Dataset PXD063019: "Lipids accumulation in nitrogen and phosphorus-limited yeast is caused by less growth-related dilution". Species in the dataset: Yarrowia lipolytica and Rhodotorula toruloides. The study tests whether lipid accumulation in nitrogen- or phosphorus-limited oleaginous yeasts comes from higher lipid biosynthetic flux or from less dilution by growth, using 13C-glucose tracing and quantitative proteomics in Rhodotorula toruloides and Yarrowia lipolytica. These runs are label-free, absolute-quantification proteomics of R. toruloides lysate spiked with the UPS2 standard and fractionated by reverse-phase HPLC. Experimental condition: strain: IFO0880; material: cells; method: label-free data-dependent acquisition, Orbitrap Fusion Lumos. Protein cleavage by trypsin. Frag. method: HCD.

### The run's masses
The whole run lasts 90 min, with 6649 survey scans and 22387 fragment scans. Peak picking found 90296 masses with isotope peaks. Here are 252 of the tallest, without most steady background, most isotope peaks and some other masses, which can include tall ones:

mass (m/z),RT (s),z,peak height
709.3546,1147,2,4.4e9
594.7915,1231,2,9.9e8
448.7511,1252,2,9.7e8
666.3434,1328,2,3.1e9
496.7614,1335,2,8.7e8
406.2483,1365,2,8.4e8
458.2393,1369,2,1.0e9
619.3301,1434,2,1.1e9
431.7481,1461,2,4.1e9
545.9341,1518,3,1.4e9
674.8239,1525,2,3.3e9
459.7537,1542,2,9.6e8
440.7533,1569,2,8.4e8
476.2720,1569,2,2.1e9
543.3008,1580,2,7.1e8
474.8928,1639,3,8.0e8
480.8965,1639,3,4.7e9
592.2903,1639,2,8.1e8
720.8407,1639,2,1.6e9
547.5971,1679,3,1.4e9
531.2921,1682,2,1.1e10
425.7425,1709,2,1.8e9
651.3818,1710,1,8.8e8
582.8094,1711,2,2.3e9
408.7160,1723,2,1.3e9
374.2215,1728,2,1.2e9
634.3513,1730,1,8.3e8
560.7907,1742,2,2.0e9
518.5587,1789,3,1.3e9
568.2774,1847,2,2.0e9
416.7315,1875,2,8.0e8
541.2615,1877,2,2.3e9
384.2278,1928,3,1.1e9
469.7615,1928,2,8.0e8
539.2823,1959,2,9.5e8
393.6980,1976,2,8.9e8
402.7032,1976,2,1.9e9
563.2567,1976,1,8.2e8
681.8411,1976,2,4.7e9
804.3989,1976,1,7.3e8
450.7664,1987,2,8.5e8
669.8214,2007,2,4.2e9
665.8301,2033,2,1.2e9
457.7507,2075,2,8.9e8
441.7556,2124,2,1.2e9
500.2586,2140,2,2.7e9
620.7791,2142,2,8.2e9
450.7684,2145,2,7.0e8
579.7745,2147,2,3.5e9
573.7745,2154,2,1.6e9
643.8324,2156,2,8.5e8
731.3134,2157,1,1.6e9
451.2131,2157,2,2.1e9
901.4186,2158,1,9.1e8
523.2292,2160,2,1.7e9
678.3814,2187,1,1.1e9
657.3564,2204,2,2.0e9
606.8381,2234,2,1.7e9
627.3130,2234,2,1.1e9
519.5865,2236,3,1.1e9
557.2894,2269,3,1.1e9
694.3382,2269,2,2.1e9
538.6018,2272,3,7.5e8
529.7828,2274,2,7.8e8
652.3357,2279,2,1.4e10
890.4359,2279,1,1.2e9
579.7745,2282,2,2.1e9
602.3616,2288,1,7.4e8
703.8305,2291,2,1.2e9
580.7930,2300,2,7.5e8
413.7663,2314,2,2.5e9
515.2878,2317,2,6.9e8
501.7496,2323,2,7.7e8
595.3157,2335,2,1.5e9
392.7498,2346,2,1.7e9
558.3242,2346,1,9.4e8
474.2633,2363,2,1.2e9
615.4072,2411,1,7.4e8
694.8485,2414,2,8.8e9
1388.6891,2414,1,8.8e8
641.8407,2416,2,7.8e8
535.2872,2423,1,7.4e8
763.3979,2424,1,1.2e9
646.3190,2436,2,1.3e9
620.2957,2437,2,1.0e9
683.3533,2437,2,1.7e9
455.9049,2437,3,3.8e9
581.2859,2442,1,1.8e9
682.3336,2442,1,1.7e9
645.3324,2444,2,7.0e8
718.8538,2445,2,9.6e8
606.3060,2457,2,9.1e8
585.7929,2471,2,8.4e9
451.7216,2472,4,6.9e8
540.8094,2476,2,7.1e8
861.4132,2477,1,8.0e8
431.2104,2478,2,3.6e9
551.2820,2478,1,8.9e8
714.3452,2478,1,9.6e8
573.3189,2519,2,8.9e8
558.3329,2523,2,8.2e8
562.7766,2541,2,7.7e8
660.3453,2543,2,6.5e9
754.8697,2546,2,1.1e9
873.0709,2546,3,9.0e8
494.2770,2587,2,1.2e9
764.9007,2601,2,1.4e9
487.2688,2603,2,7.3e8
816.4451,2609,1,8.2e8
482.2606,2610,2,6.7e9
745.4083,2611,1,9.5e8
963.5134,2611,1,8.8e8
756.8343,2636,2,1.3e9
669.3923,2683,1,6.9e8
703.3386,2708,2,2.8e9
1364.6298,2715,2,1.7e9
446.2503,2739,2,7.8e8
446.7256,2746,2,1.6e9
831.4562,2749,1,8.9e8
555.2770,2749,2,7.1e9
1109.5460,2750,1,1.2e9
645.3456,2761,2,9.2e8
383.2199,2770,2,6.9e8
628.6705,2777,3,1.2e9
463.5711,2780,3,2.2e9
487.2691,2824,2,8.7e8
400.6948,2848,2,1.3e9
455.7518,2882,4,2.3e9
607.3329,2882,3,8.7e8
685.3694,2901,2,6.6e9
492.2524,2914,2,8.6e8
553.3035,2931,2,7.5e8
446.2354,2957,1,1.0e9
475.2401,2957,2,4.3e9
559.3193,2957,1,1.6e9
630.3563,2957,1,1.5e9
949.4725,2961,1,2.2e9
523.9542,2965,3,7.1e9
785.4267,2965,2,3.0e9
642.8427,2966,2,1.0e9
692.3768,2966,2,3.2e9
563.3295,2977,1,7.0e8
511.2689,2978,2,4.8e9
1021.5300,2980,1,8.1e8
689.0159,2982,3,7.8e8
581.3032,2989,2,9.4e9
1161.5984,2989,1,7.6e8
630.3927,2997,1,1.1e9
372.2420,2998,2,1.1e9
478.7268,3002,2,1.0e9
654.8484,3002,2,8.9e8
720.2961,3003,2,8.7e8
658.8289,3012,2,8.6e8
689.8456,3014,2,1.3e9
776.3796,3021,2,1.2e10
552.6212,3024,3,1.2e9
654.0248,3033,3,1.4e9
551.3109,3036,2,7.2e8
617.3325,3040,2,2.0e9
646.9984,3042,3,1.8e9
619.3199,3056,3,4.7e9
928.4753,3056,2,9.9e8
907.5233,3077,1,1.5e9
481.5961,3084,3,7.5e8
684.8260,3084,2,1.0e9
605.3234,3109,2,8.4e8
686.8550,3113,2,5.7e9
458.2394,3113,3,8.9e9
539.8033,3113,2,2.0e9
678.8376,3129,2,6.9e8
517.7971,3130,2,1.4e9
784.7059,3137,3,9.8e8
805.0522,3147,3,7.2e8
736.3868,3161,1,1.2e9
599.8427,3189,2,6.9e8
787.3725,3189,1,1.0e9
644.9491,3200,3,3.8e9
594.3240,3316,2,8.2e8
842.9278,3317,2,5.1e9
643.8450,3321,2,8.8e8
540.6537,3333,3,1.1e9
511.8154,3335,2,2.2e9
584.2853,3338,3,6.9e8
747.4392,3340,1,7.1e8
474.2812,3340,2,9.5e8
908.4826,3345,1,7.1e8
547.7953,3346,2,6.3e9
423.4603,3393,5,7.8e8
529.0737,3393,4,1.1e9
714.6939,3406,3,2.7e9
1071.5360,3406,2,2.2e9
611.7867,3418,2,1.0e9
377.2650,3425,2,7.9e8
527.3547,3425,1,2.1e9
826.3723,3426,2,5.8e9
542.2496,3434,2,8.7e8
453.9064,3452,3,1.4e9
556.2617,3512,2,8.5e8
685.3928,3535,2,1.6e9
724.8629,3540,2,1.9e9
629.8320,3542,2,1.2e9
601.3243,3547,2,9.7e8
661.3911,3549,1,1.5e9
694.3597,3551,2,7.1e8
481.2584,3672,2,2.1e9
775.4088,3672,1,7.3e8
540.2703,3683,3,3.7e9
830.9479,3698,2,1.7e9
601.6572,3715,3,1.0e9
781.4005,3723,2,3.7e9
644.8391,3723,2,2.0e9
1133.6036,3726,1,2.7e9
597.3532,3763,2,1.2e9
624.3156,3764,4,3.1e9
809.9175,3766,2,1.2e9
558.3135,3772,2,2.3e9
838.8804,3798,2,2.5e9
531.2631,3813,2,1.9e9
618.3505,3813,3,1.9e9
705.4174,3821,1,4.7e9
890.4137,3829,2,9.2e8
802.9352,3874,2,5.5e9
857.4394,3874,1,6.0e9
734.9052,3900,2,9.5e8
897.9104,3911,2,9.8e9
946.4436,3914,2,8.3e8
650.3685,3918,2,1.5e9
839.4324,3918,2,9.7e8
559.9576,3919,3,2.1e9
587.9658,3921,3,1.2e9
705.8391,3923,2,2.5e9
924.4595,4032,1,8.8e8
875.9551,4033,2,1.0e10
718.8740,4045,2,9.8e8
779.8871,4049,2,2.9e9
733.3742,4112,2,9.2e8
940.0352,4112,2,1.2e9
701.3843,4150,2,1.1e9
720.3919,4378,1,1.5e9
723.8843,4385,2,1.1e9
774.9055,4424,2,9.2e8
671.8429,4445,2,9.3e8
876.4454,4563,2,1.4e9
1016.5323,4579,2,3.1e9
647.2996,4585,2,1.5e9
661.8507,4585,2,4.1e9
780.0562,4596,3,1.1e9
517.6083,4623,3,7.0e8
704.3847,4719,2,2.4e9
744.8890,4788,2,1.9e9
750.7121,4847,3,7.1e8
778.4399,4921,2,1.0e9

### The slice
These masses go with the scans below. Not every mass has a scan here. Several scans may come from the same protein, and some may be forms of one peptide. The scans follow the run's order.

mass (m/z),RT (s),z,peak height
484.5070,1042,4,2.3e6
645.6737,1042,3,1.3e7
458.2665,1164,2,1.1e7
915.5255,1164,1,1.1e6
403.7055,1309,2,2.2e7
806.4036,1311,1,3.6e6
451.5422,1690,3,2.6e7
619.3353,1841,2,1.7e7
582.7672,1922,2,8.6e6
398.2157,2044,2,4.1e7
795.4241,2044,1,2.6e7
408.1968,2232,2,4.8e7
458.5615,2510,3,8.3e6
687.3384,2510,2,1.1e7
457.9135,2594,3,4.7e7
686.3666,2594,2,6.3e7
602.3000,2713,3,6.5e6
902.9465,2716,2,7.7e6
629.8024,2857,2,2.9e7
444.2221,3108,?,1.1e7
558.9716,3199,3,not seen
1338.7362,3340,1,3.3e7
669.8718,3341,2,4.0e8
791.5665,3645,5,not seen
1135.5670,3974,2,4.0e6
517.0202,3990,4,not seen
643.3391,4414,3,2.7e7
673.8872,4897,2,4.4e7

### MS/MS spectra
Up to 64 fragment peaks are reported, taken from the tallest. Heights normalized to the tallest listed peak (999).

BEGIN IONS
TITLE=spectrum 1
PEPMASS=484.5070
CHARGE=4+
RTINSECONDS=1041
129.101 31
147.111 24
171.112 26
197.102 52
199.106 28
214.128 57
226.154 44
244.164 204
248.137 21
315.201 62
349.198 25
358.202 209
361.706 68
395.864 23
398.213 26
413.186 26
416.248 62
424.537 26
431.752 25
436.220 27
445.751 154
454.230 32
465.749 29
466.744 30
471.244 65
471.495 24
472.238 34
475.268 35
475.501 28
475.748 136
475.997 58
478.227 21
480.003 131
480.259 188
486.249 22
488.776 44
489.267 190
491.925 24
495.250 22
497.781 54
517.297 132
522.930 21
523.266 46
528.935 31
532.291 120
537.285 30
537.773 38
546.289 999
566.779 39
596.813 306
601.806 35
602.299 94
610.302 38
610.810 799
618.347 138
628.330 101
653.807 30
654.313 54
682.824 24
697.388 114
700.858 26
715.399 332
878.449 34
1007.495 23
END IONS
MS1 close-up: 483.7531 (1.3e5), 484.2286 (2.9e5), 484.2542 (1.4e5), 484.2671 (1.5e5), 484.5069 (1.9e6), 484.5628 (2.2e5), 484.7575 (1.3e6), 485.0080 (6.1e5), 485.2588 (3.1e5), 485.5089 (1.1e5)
Ion assignments: 147.11 y1, 244.16 y2, 315.20 y3, 416.25 y4, 517.30 y5, 618.35 y6, 715.40 y7, 358.20 y7^2+, 523.27 y10^2+, 214.13 b2, 398.21 b4, 248.14 b5^2+, 361.71 b7^2+, 445.75 b9^2+, 489.27 b10^2+, 546.29 b11^2+, 610.81 b12^2+, 129.10 y1-H2O, 226.15 y2-H2O, 697.39 y7-H2O, 349.20 y7-H2O^2+, 197.10 b2-NH3, 537.29 b11-H2O^2+, 537.77 b11-NH3^2+, 601.81 b12-H2O^2+, 602.30 b12-NH3^2+, 700.86 b14-H2O^2+, 480.00 precursor-H2O^4+, 171.11 internal PT-CO, 199.11 internal PT, 472.24 internal PTTTA, 480.26 precursor-H2O^4+ isotope
What it could be:
1. GRPSPARPASNEPTTTAPK (99%)

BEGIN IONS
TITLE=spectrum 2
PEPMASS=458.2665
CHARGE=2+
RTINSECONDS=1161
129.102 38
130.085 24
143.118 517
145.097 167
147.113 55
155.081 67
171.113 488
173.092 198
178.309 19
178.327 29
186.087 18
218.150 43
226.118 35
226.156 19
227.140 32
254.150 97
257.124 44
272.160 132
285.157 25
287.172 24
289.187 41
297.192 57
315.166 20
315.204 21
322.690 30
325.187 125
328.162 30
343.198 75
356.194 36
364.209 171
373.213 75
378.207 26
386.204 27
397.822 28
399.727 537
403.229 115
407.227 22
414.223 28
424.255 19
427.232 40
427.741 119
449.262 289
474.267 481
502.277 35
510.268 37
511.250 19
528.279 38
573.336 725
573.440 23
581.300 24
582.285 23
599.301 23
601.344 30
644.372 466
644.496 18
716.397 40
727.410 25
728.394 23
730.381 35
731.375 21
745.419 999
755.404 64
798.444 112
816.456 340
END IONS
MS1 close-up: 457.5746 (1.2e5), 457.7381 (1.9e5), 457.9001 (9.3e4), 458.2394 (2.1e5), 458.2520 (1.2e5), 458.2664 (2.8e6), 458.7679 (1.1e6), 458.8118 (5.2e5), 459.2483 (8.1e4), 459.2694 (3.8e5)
Ion assignments: 147.11 y1, 218.15 y2, 289.19 y3, 403.23 y4, 474.27 y5, 573.34 y6, 287.17 y6^2+, 644.37 y7, 322.69 y7^2+, 745.42 y8, 373.21 y8^2+, 816.46 y9, 171.11 b2, 272.16 b3, 343.20 b4, 129.10 y1-H2O, 130.09 y1-NH3, 386.20 y4-NH3, 727.41 y8-H2O, 728.39 y8-NH3, 364.21 y8-H2O^2+, 798.44 y9-H2O, 399.73 y9-H2O^2+, 254.15 b3-H2O, 325.19 b4-H2O, 424.26 b5-H2O, 143.12 a2, 315.20 a4, 449.26 precursor-H2O^2+, 145.10 internal AT-CO, 155.08 internal AT-H2O, 173.09 internal AT, 186.09 internal AN, 257.12 internal ANA, 285.16 internal VAN, 328.16 internal ANAA, 356.19 internal AVAN
What it could be:
1. VATAVANAAK (99%)

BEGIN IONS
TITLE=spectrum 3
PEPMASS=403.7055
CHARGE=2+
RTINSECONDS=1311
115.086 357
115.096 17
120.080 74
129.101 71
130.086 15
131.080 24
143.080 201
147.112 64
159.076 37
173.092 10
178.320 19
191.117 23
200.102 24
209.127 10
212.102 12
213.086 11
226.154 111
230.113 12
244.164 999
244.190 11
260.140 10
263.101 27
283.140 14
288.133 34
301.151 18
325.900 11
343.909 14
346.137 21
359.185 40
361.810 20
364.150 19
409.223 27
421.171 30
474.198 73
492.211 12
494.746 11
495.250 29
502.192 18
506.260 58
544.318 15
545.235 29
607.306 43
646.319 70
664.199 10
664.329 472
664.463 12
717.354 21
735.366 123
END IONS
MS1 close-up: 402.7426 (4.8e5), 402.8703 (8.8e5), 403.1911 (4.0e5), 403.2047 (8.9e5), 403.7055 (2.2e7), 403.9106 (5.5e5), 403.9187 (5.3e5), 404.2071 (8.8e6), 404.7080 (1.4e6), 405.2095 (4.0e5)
Ion assignments: 147.11 y1, 244.16 y2, 506.26 y4, 607.31 y5, 664.33 y6, 735.37 y7, 143.08 b2, 200.10 b3, 301.15 b4, 129.10 y1-H2O, 130.09 y1-NH3, 226.15 y2-H2O, 646.32 y6-H2O, 717.35 y7-H2O, 359.19 y7-H2O^2+, 283.14 b4-H2O, 545.24 b6-H2O, 115.09 a2, 131.08 internal GT-CO, 159.08 internal GT, 212.10 internal AGT-H2O, 213.09 internal DP, 230.11 internal AGT, 263.10 internal FD, 346.14 internal TFD-H2O, 364.15 internal TFD, 421.17 internal GTFD, 120.08 imm F
What it could be:
1. AAGTFDPK (99%)

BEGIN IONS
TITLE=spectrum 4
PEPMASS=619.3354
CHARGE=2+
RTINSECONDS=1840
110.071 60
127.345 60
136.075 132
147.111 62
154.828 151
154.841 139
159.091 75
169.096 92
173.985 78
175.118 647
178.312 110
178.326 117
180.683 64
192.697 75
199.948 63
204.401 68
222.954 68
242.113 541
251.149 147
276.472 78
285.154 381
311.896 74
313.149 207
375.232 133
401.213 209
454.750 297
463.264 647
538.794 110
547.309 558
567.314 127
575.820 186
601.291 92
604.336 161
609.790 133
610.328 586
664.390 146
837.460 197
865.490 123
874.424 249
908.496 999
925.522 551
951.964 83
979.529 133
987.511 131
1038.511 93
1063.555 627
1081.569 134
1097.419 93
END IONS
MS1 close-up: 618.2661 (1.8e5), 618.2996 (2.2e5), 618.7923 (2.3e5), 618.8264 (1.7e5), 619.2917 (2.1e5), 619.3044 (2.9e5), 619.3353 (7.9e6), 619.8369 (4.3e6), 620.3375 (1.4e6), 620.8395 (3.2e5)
Ion assignments: 175.12 y1, 401.21 y3, 925.52 y8, 463.26 y8^2+, 547.31 y10^2+, 575.82 y11^2+, 242.11 b3, 313.15 b4, 610.33 b7, 837.46 b9, 1063.56 b11, 908.50 y8-NH3, 454.75 y8-NH3^2+, 979.53 y9-NH3, 538.79 y10-NH3^2+, 567.31 y11-NH3^2+, 285.15 a4, 169.10 internal PA
What it could be:
1. SGPAPSIARPER (99%)

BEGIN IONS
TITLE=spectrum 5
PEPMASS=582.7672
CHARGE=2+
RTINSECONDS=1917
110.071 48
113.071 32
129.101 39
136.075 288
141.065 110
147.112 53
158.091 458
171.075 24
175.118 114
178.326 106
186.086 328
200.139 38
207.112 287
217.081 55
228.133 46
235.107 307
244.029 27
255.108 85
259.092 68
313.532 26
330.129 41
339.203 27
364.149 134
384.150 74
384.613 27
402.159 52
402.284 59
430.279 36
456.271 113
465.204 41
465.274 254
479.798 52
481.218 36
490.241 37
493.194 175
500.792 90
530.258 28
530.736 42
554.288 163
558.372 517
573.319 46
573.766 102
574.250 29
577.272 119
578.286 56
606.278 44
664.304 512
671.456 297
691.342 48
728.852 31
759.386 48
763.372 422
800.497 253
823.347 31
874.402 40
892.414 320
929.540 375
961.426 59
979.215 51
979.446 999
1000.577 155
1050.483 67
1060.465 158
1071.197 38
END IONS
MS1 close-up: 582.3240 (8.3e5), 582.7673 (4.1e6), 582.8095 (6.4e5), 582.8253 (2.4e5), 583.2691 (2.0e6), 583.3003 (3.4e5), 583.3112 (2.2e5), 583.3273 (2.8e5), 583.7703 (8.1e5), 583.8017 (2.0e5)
Ion assignments: 175.12 y1, 490.24 y3, 577.27 y4, 664.30 y5, 763.37 y6, 892.41 y7, 979.45 y8, 1050.48 y9, 186.09 b2, 402.16 b4, 874.40 y7-H2O, 481.22 y8-H2O^2+, 255.11 b3-H2O, 384.15 b4-H2O, 158.09 a2, 573.77 precursor-H2O^2+, 574.25 precursor-NH3^2+, 217.08 internal SE
What it could be:
1. NASEVSSWER (99%)

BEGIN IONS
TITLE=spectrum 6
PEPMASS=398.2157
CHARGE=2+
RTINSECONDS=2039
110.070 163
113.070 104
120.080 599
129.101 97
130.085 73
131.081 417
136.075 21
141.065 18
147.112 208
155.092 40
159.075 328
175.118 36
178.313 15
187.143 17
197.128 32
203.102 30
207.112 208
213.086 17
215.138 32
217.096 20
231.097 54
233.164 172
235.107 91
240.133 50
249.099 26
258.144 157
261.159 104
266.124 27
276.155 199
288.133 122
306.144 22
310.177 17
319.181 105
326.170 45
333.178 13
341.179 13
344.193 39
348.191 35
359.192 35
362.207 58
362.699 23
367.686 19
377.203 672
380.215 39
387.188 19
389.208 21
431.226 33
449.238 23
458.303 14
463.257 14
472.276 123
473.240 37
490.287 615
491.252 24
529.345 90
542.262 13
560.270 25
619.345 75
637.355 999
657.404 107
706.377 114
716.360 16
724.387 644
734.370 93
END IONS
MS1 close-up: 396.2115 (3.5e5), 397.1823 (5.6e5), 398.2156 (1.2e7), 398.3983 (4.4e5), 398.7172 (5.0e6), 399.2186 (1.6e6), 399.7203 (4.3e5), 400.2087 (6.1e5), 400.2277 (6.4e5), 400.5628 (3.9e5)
Ion assignments: 147.11 y1, 276.16 y2, 377.20 y3, 490.29 y4, 637.36 y5, 319.18 y5^2+, 724.39 y6, 362.70 y6^2+, 159.08 b2, 306.14 b3, 129.10 y1-H2O, 130.09 y1-NH3, 258.14 y2-H2O, 359.19 y3-H2O, 472.28 y4-H2O, 619.35 y5-H2O, 310.18 y5-H2O^2+, 706.38 y6-H2O, 141.07 b2-H2O, 288.13 b3-H2O, 131.08 a2, 389.21 precursor-H2O^2+, 187.14 internal LT-CO, 197.13 internal LT-H2O, 203.10 internal TE-CO, 207.11 internal SF-CO, 213.09 internal TE-H2O, 215.14 internal LT, 217.10 internal SF-H2O, 231.10 internal TE, 233.16 internal FL-CO, 235.11 internal SF, 261.16 internal FL, 348.19 internal SFL, 362.21 internal FLT, 449.24 internal SFLT, 491.25 internal FLTE, 120.08 imm F
What it could be:
1. ASFLTEK (99%)

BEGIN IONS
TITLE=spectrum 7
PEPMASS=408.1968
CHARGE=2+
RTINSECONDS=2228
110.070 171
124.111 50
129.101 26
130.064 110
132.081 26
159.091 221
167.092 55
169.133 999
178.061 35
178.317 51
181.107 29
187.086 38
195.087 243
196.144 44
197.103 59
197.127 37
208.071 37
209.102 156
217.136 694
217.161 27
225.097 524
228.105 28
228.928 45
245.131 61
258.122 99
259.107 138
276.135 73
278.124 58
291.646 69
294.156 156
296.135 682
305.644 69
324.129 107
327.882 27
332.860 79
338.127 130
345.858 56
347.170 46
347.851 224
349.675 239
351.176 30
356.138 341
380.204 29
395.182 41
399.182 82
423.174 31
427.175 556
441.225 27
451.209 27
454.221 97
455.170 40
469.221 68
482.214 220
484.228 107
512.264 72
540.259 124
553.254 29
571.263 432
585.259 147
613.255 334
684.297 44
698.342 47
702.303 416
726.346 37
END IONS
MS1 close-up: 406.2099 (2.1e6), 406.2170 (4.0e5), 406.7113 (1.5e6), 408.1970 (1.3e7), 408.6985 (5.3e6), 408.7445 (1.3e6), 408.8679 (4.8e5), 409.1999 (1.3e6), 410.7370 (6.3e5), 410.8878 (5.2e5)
Ion assignments: 276.14 y2, 347.17 y3, 484.23 y4, 571.26 y5, 702.30 y6, 245.13 b2, 469.22 b4, 540.26 b5, 726.35 b6, 258.12 y2-H2O, 553.25 y5-H2O, 684.30 y6-H2O, 451.21 b4-H2O, 217.14 a2, 441.23 a4, 512.26 a5, 698.34 a6, 278.12 internal SHA-H2O, 296.14 internal SHA, 338.13 internal MSH-H2O, 356.14 internal MSH, 395.18 internal HAW, 427.18 internal MSHA, 482.21 internal SHAW, 110.07 imm H, 159.09 imm W
What it could be:
1. LMSHAWA (99%)

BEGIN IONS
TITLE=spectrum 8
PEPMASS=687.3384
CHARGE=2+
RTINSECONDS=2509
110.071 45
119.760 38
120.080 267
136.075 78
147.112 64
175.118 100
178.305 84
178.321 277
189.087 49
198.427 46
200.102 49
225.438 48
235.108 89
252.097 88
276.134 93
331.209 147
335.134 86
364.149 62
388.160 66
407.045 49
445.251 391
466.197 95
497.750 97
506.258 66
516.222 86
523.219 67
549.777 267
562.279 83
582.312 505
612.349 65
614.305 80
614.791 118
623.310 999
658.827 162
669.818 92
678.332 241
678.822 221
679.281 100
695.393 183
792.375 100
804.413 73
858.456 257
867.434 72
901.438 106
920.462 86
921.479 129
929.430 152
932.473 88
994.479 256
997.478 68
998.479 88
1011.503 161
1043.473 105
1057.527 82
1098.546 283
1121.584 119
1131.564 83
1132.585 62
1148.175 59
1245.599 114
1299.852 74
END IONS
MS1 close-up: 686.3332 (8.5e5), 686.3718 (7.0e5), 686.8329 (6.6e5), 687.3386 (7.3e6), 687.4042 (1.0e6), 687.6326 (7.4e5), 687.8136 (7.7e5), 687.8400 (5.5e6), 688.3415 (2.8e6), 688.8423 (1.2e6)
Ion assignments: 175.12 y1, 331.21 y3, 445.25 y4, 582.31 y5, 695.39 y6, 858.46 y7, 1011.50 y8, 506.26 y8^2+, 1098.55 y9, 549.78 y9^2+, 1245.60 y10, 623.31 y10^2+, 658.83 y11^2+, 276.13 b3, 516.22 b5, 679.28 b6, 792.38 b7, 929.43 b8, 1043.47 b9, 994.48 y8-NH3, 497.75 y8-NH3^2+, 614.31 y10-H2O^2+, 614.79 y10-NH3^2+, 678.33 precursor-H2O^2+, 678.82 precursor-NH3^2+, 235.11 internal FS, 388.16 internal FSH(+15.99), 110.07 imm H, 120.08 imm F, 136.08 imm Y
What it could be:
1. GAFSH(+15.99)YLHNGVR (90%)

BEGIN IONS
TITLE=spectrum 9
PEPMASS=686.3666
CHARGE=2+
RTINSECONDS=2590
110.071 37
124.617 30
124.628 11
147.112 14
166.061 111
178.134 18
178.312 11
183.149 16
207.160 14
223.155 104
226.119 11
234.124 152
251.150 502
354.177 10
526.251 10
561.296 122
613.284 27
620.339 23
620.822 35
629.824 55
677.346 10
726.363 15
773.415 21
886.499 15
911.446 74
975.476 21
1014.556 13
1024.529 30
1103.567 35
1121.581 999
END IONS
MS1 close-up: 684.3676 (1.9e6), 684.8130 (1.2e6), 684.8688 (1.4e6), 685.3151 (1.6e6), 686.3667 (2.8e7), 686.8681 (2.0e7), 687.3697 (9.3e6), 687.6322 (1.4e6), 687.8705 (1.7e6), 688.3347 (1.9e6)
Ion assignments: 147.11 y1, 526.25 y4, 613.28 y5, 726.36 y6, 911.45 y8, 1024.53 y9, 1121.58 y10, 561.30 y10^2+, 629.82 y11^2+, 251.15 b2, 1103.57 y10-H2O, 620.82 y11-H2O^2+, 223.16 a2, 110.07 imm H
What it could be:
1. LHPLGQLSSYEK (99%)

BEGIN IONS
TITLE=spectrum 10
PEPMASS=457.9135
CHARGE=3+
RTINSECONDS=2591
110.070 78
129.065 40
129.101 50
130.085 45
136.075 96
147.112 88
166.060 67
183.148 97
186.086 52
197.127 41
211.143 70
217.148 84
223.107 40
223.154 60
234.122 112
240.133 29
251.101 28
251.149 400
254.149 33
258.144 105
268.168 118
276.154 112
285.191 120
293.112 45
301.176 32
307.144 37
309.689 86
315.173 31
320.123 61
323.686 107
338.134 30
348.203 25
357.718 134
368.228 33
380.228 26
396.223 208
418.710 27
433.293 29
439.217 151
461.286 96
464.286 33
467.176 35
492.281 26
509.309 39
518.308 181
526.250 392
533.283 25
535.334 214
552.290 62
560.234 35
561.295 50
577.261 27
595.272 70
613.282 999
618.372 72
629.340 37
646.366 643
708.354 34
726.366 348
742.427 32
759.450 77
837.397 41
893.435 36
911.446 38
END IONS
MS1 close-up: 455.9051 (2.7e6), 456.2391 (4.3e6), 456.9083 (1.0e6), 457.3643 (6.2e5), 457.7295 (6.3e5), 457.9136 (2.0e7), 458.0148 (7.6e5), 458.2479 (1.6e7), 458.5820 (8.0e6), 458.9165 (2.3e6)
Same neutral mass as scan 9, at another charge and at about the same time. Shared peaks include scan 9's b2, y1, y4, y5, y6, y8 and y10^2+.
Ion assignments: 147.11 y1, 276.15 y2, 439.22 y3, 526.25 y4, 613.28 y5, 307.14 y5^2+, 726.37 y6, 911.45 y8, 561.30 y10^2+, 251.15 b2, 348.20 b3, 461.29 b4, 518.31 b5, 646.37 b6, 323.69 b6^2+, 759.45 b7, 380.23 b7^2+, 129.10 y1-H2O, 130.09 y1-NH3, 258.14 y2-H2O, 595.27 y5-H2O, 708.35 y6-H2O, 837.40 y7-NH3, 418.71 y7-H2O^2+, 893.44 y8-H2O, 552.29 y10-H2O^2+, 629.34 b6-NH3, 315.17 b6-NH3^2+, 742.43 b7-NH3, 223.15 a2, 433.29 a4, 618.37 a6, 183.15 internal PL-CO, 186.09 internal GQ, 211.14 internal PL, 223.11 internal SY-CO, 251.10 internal SY, 293.11 internal YE, 320.12 internal SSY-H2O, 338.13 internal SSY, 396.22 internal PLGQ, 467.18 internal SSYE, 509.31 internal PLGQL, 110.07 imm H, 136.08 imm Y
What it could be:
1. LHPLGQLSSYEK (99%)

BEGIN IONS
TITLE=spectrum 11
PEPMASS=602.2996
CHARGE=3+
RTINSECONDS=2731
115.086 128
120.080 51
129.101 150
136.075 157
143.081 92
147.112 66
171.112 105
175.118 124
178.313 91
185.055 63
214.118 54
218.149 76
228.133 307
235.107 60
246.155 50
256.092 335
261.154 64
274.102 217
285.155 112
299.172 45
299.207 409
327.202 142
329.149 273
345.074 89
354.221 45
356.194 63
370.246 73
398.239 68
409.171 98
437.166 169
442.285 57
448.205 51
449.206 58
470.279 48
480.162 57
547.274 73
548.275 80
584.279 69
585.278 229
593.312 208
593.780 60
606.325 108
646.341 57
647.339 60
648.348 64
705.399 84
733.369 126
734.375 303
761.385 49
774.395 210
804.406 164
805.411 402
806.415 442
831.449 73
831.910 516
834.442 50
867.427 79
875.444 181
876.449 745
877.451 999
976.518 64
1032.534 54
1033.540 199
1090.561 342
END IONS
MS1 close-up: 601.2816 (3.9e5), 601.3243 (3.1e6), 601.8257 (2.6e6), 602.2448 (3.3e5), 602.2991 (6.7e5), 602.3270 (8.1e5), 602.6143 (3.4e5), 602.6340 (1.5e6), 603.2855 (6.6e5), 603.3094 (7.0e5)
Ion assignments: 147.11 y1, 261.15 y2, 606.33 y5, 705.40 y6, 834.44 y7, 774.40 y14^2+, 831.91 y15^2+, 867.43 y16^2+, 143.08 b2, 129.10 y1-H2O, 115.09 a2
What it could be:
1. AADGSNRGEIEVTIMNK (90%)

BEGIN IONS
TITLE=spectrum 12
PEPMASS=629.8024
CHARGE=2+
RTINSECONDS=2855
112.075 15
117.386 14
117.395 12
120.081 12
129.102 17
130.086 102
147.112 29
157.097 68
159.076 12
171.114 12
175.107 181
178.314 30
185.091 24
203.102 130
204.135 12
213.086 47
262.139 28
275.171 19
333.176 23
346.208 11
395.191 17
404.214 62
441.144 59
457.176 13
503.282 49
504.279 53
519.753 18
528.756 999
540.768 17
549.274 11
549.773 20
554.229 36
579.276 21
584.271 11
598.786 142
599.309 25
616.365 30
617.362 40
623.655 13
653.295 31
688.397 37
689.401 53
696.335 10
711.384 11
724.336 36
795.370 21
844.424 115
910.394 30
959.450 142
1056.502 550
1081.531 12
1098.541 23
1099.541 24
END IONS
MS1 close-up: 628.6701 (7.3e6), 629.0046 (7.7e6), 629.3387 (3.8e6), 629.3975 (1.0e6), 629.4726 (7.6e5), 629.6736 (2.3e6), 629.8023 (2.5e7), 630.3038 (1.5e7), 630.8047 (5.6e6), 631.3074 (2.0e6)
Ion assignments: 147.11 y1, 262.14 y2, 333.18 y3, 404.21 y4, 503.28 y5, 616.37 y6, 844.42 y7, 959.45 y8, 1056.50 y9, 528.76 y9^2+, 579.28 y10^2+, 203.10 b2, 129.10 y1-H2O, 130.09 y1-NH3, 519.75 y9-H2O^2+, 185.09 b2-H2O, 175.11 a2, 171.11 internal VA, 213.09 internal PD, 441.14 internal PDC(+125.05), 457.18 internal DC(+125.05)I, 554.23 internal PDC(+125.05)I, 653.30 internal PDC(+125.05)IV, 724.34 internal PDC(+125.05)IVA
What it could be:
1. TTPDC(+125.05)IVAADK (99%)
Probable co-eluting peptide: TPVHLYQGSNVALGTAAGK, charge 3, m/z 628.67; its peaks: 204.14 y2, 275.17 y3, 346.21 y4, 504.28 y6, 617.36 y7, 688.40 y8, 711.38 b6

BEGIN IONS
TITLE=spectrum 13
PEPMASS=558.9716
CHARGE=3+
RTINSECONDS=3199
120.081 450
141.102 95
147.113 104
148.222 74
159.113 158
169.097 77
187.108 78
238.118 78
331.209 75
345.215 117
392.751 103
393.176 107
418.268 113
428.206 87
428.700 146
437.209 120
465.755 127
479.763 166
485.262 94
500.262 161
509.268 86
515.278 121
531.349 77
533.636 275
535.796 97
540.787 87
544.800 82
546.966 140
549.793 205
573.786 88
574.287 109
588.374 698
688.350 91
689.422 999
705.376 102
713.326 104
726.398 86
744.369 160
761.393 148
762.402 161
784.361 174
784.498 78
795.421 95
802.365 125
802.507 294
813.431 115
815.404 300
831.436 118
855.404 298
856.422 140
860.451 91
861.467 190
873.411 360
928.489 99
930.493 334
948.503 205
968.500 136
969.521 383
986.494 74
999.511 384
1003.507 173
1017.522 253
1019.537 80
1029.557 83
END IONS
Ion assignments: no assignments
What it could be: no confident match

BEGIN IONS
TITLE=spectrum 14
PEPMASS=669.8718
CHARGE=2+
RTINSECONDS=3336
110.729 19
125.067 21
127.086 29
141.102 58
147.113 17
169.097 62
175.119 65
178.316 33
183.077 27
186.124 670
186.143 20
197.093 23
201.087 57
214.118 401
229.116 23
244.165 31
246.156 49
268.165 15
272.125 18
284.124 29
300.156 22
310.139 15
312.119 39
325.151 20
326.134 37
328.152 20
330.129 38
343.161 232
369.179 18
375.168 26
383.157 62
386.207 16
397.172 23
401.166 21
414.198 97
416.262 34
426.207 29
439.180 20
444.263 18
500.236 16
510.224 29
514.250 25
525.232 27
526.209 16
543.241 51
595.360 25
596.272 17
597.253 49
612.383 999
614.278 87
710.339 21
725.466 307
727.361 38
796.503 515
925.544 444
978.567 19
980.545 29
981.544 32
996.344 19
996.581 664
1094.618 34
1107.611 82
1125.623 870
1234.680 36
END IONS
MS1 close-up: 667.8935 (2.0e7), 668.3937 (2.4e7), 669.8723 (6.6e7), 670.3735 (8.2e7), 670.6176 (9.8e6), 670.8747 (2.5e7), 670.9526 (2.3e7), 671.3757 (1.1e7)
Ion assignments: 175.12 y1, 246.16 y2, 416.26 y4, 612.38 y6, 725.47 y7, 796.50 y8, 925.54 y9, 996.58 y10, 1125.62 y11, 214.12 b2, 343.16 b3, 414.20 b4, 543.24 b5, 614.28 b6, 727.36 b7, 595.36 y6-NH3, 978.57 y10-H2O, 1107.61 y11-H2O, 197.09 b2-NH3, 325.15 b3-H2O, 326.13 b3-NH3, 397.17 b4-NH3, 525.23 b5-H2O, 526.21 b5-NH3, 596.27 b6-H2O, 597.25 b6-NH3, 710.34 b7-NH3, 186.12 a2, 183.08 internal EA-H2O, 201.09 internal EA, 229.12 internal VE, 268.17 internal PVA, 272.13 internal AEA, 300.16 internal VEA, 312.12 internal EAE-H2O, 330.13 internal EAE, 401.17 internal EAEA
What it could be:
1. NVEAEALPVAVAR (99%)

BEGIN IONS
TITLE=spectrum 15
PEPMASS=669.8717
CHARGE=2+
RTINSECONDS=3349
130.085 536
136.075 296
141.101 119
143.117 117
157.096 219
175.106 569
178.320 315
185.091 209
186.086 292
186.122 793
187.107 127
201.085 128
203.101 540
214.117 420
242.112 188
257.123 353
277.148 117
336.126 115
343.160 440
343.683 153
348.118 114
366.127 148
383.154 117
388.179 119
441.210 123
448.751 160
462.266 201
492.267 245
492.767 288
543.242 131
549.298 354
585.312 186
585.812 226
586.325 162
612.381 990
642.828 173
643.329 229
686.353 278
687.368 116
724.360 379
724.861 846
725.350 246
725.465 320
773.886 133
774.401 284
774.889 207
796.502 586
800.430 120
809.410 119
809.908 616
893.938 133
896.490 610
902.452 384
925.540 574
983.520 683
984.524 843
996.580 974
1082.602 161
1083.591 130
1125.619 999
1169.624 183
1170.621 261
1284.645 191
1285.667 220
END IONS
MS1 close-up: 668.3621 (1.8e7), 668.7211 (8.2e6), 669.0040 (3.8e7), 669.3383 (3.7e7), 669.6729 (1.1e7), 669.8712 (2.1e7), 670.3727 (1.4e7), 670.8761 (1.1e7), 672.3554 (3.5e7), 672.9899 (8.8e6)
Same precursor as scan 14 and at about the same time. Shared peaks include scan 14's b3, b5, y6, y7, y8, y9, y10 and y11.
Ion assignments: 612.38 y6, 725.47 y7, 796.50 y8, 925.54 y9, 996.58 y10, 1125.62 y11, 214.12 b2, 343.16 b3, 543.24 b5, 186.12 a2
What it could be:
1. NVEAEALPVAVAR (99%)
Probable co-eluting peptide: TTGQAVYDSVSPLHSLSSR, charge 3, m/z 669.00; its peaks: 203.10 b2, 388.18 b4, 462.27 y4, 549.30 y5, 686.35 y6, 896.49 y8, 983.52 y9, 1169.62 y11, 1284.65 y12

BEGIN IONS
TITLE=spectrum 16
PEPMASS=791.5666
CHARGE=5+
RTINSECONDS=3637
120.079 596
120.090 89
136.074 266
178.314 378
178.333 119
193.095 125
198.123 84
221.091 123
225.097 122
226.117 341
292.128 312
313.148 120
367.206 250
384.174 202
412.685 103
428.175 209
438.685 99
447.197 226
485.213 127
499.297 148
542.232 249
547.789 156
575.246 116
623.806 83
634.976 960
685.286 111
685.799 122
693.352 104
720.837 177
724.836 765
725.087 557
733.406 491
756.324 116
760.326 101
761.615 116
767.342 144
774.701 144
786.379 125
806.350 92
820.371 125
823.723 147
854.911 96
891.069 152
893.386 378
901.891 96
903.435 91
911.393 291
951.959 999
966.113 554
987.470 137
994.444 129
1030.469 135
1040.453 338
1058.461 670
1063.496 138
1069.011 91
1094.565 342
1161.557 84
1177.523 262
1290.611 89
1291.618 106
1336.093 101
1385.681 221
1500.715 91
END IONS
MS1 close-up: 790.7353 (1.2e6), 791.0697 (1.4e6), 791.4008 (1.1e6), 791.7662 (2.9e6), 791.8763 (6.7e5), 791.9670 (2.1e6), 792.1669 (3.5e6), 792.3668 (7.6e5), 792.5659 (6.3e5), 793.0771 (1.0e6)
Ion assignments: 499.30 y5, 733.41 y7, 367.21 y7^2+, 1094.57 y10, 547.79 y10^2+, 1385.68 y13, 693.35 y13^2+, 1500.72 y14, 786.38 y15^2+, 854.91 y16^2+, 903.44 y17^2+, 951.96 y18^2+, 634.98 y18^3+, 987.47 y19^2+, 1069.01 y20^2+, 1161.56 y22^2+, 774.70 y22^3+, 823.72 y23^3+, 891.07 y25^3+, 966.11 y27^3+, 225.10 b2, 485.21 b4, 542.23 b5, 767.34 b7, 384.17 b7^2+, 412.69 b8^2+, 911.39 b9, 1058.46 b10, 685.80 b13^2+, 806.35 b8-H2O, 893.39 b9-H2O, 447.20 b9-H2O^2+, 1040.45 b10-H2O, 1030.47 a10, 193.10 internal YG-CO, 198.12 internal PQ-CO, 221.09 internal YG, 226.12 internal PQ, 292.13 internal QY, 313.15 internal PQS, 428.18 internal PQSD, 575.25 internal PQSDF, 120.08 imm F, 136.07 imm Y
What it could be:
1. HSPYGPQGSFPQSDFGQYAPPHAN(+0.98)GAYPTYPHGGIPR (99%)

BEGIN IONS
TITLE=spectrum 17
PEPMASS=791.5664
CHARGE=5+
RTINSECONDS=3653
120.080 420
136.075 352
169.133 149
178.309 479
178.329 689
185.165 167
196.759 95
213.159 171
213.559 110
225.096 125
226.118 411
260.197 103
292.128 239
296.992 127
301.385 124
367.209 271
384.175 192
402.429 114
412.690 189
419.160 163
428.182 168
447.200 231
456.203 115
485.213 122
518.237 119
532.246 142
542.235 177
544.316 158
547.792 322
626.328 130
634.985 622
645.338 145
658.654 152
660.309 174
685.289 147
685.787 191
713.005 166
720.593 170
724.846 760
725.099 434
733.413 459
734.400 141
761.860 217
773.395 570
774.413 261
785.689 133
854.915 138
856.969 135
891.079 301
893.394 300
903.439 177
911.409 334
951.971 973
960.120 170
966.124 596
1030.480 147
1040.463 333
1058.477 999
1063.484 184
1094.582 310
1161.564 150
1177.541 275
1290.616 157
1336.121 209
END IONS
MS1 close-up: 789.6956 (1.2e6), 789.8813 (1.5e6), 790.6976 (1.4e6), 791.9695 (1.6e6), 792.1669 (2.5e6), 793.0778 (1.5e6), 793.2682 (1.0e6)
Same precursor as scan 16 and at about the same time. Shared peaks include that scan's y10^2+, y16^2+, y17^2+, y18^2+, y18^3+, y22^2+, y25^3+ and y27^3+.
Ion assignments: 733.41 y7, 367.21 y7^2+, 1094.58 y10, 547.79 y10^2+, 854.92 y16^2+, 903.44 y17^2+, 951.97 y18^2+, 634.99 y18^3+, 658.65 y19^3+, 713.01 y20^3+, 1161.56 y22^2+, 1336.12 y25^2+, 891.08 y25^3+, 966.12 y27^3+, 225.10 b2, 485.21 b4, 542.24 b5, 384.18 b7^2+, 412.69 b8^2+, 911.41 b9, 456.20 b9^2+, 1058.48 b10, 893.39 b9-H2O, 447.20 b9-H2O^2+, 1040.46 b10-H2O, 1030.48 a10, 226.12 internal PQ, 292.13 internal QY, 518.24 internal PPHAN(+0.98), 120.08 imm F, 136.08 imm Y
What it could be:
1. HSPYGPQGSFPQSDFGQYAPPHAN(+0.98)GAYPTYPHGGIPR (80%)

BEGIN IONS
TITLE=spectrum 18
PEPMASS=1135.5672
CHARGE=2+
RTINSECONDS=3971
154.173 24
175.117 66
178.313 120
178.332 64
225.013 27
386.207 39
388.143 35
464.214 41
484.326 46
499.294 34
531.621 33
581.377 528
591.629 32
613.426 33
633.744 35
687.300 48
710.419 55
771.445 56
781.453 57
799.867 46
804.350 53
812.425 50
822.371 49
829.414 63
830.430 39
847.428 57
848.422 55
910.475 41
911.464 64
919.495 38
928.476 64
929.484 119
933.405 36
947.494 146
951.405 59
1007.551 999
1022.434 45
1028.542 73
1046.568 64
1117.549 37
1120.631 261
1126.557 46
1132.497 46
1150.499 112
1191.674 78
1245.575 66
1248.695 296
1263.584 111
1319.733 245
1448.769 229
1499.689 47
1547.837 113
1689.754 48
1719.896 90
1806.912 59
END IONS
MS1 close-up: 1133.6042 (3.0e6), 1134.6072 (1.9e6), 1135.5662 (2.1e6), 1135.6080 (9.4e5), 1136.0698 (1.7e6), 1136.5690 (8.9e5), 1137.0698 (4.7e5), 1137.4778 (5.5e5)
Ion assignments: 175.12 y1, 484.33 y4, 581.38 y5, 710.42 y6, 781.45 y7, 1007.55 y9, 1120.63 y10, 1191.67 y11, 1248.70 y12, 1319.73 y13, 1448.77 y14, 1547.84 y15, 1719.90 y17, 1806.91 y18, 464.21 b5, 822.37 b9, 951.41 b10, 1022.43 b11, 1150.50 b13, 1263.58 b14, 1689.75 b18, 804.35 b9-H2O, 933.41 b10-H2O, 1132.50 b13-H2O, 1245.58 b14-H2O, 1126.56 precursor-H2O^2+
What it could be:
1. AYTGASGDVEAGALPEAEPPVLR (99%)

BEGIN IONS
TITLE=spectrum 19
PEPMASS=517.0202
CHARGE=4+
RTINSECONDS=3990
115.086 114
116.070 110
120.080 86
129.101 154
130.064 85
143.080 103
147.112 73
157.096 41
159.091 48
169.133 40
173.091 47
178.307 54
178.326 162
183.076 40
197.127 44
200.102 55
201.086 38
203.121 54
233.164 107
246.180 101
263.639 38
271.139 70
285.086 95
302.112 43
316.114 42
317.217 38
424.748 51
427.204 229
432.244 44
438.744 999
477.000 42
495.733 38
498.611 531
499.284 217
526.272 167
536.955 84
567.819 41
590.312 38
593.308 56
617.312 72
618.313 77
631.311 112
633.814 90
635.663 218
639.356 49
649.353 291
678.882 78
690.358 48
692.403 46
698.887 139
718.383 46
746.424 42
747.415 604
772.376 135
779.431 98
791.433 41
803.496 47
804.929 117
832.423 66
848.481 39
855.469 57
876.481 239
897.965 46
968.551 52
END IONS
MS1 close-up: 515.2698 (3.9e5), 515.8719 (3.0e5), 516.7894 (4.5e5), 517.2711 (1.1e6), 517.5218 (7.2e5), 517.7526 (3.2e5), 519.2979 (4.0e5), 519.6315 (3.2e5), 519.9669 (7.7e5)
Ion assignments: 427.20 y3, 526.27 y4, 263.64 y4^2+, 639.36 y5, 567.82 y9^2+, 649.35 y10^2+, 698.89 y11^2+, 747.42 y12^2+, 498.61 y12^3+, 804.93 y13^2+, 536.96 y13^3+, 897.97 y14^2+, 143.08 b2, 271.14 b3, 432.24 y7-H2O^2+, 115.09 a2, 159.09 imm W
What it could be:
1. AAQWDPVYRPLELVDRH (99%)

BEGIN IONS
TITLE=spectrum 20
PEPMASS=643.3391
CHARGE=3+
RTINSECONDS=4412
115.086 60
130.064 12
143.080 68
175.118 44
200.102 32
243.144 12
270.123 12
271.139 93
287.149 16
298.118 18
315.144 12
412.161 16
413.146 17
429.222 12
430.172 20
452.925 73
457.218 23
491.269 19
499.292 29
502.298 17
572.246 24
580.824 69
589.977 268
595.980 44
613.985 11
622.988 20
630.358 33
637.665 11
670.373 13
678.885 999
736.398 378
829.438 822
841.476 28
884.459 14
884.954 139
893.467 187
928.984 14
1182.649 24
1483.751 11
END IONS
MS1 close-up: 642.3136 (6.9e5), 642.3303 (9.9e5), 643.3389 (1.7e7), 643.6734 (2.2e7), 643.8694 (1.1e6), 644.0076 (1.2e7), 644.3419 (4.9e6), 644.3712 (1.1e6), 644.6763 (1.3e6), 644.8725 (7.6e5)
Compared with scan 19, this peptide measures about 137.06 Da lighter. Shared peaks include that scan's b2 and b3. Moved by the same mass, divided by the ion's charge: that scan's y5 to 502.30 (y4 here), y9^2+ to 499.29 (y8^2+ here), y10^2+ to 580.82 (y9^2+ here), y11^2+ to 630.36 (y10^2+ here), y12^2+ to 678.89 (y11^2+ here).
Ion assignments: 175.12 y1, 502.30 y4, 841.48 y7, 499.29 y8^2+, 580.82 y9^2+, 630.36 y10^2+, 678.89 y11^2+, 736.40 y12^2+, 829.44 y13^2+, 893.47 y14^2+, 595.98 y14^3+, 928.98 y15^2+, 143.08 b2, 271.14 b3, 457.22 b4, 572.25 b5, 670.37 y11-NH3^2+, 884.46 y14-H2O^2+, 884.95 y14-NH3^2+, 115.09 a2, 243.14 a3, 429.22 a4, 637.67 precursor-NH3^3+, 200.10 internal AQ, 287.15 internal QW-CO, 315.14 internal QW, 430.17 internal QWD
What it could be:
1. AAQWDPVYRPLELVDR (99%)

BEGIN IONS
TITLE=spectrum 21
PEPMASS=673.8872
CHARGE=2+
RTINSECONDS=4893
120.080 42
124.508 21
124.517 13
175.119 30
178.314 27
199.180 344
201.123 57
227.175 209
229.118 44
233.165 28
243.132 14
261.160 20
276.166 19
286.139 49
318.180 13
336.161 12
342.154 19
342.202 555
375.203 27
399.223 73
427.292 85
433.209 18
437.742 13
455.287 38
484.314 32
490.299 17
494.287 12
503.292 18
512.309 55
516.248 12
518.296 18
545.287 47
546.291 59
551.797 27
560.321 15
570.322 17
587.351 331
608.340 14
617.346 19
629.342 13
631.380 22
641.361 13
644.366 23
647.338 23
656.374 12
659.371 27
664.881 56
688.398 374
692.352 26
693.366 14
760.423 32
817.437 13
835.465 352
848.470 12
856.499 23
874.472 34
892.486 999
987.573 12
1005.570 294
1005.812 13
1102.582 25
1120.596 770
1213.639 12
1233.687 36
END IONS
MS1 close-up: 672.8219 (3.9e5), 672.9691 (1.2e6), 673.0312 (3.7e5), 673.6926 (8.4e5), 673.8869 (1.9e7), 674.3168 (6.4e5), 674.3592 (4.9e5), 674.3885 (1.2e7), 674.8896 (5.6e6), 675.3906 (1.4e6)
Ion assignments: 175.12 y1, 276.17 y2, 490.30 y4, 587.35 y5, 688.40 y6, 835.47 y7, 892.49 y8, 1005.57 y9, 503.29 y9^2+, 1120.60 y10, 1233.69 y11, 617.35 y11^2+, 227.18 b2, 342.20 b3, 455.29 b4, 512.31 b5, 659.37 b6, 760.42 b7, 570.32 y5-NH3, 874.47 y8-H2O, 437.74 y8-H2O^2+, 987.57 y9-H2O, 494.29 y9-H2O^2+, 1102.58 y10-H2O, 551.80 y10-H2O^2+, 608.34 y11-H2O^2+, 641.36 b6-H2O, 199.18 a2, 427.29 a4, 484.31 a5, 631.38 a6, 664.88 precursor-H2O^2+, 201.12 internal LD-CO, 229.12 internal LD, 286.14 internal DLG, 318.18 internal LGF, 399.22 internal LDLG, 433.21 internal DLGF, 120.08 imm F
What it could be:
1. LLDLGFTPTLTR (99%)

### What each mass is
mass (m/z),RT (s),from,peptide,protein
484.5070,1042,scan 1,GRPSPARPASNEPTTTAPK,Voltage gated chloride channel domain-containing protein (A0A0K3CJH0)
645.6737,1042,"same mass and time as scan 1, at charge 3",GRPSPARPASNEPTTTAPK,Voltage gated chloride channel domain-containing protein (A0A0K3CJH0)
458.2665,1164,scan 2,VATAVANAAK,Malic enzyme (A0A0K3CAF6)
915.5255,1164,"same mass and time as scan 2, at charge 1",VATAVANAAK,Malic enzyme (A0A0K3CAF6)
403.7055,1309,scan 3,AAGTFDPK,malate dehydrogenase (A0A2S9ZZA5)
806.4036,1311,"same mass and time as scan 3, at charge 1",AAGTFDPK,malate dehydrogenase (A0A2S9ZZA5)
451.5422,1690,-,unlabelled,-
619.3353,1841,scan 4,SGPAPSIARPER,FGENESH: predicted gene_6.509 protein (A0A0K3CKI8)
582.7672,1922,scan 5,NASEVSSWER,Malic enzyme (A0A0K3CAF6)
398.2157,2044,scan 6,ASFLTEK,Malic enzyme (A0A0K3CAF6)
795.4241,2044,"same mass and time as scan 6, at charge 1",ASFLTEK,Malic enzyme (A0A0K3CAF6)
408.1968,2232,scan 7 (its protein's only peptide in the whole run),LMSHAWA,V-type proton ATPase subunit H (A0A2S9ZYQ8) (rests on one peptide)
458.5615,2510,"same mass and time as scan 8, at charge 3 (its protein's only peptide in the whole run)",GAFSH(+15.99)YLHNGVR,Cytochrome b-c1 complex subunit 8 (A0A061B7C7) (rests on one peptide)
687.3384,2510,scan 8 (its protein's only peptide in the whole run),GAFSH(+15.99)YLHNGVR,Cytochrome b-c1 complex subunit 8 (A0A061B7C7) (rests on one peptide)
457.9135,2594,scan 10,LHPLGQLSSYEK,malate dehydrogenase (A0A2S9ZZA5)
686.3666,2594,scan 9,LHPLGQLSSYEK,malate dehydrogenase (A0A2S9ZZA5)
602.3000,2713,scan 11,AADGSNRGEIEVTIMNK,FGENESH: predicted gene_6.509 protein (A0A0K3CKI8)
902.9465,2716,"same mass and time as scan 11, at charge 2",AADGSNRGEIEVTIMNK,FGENESH: predicted gene_6.509 protein (A0A0K3CKI8)
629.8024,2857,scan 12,TTPDC(+125.05)IVAADK,FGENESH: predicted gene_6.509 protein (A0A0K3CKI8)
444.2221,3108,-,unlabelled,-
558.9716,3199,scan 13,unlabelled,-
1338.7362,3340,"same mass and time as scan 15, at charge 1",NVEAEALPVAVAR,Voltage gated chloride channel domain-containing protein (A0A0K3CJH0)
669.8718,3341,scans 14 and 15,NVEAEALPVAVAR,Voltage gated chloride channel domain-containing protein (A0A0K3CJH0)
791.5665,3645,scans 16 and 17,HSPYGPQGSFPQSDFGQYAPPHAN(+0.98)GAYPTYPHGGIPR,FGENESH: predicted gene_6.509 protein (A0A0K3CKI8)
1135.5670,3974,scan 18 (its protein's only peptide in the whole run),AYTGASGDVEAGALPEAEPPVLR,FGENESH: predicted gene_1.700 protein (A0A0K3C5A8) (rests on one peptide)
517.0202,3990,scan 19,AAQWDPVYRPLELVDRH,Malic enzyme (A0A0K3CAF6)
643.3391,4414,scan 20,AAQWDPVYRPLELVDR,Malic enzyme (A0A0K3CAF6)
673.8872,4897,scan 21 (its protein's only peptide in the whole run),LLDLGFTPTLTR,ATP-dependent RNA helicase (A0A2T0AIY2) (rests on one peptide)

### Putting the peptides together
- Scans 1, 14 and 15: 2 peptides of Voltage gated chloride channel domain-containing protein (FGENESH: predicted gene_8.508, A0A0K3CJH0). These scans cover residues 33-51 and 169-181 of its 260 residues.
- Scans 2, 5, 6, 19 and 20: 5 peptides of Malic enzyme (FGENESH: predicted gene_5.140, A0A0K3CAF6). These scans cover residues 423-432, 546-552, 589-598 and 618-634 of its 634 residues.
- Scans 3, 9 and 10: 2 peptides of malate dehydrogenase (AAT19DRAFT_10614, A0A2S9ZZA5). These scans cover residues 140-147 and 301-312 of its 338 residues.
- Scans 4, 11, 12 and 16: 4 peptides of FGENESH: predicted gene_6.509 protein (FGENESH: predicted gene_6.509, A0A0K3CKI8). These scans cover residues 683-699, 830-841, 906-942 and 1400-1410 of its 1557 residues. Scan 17 may belong here too.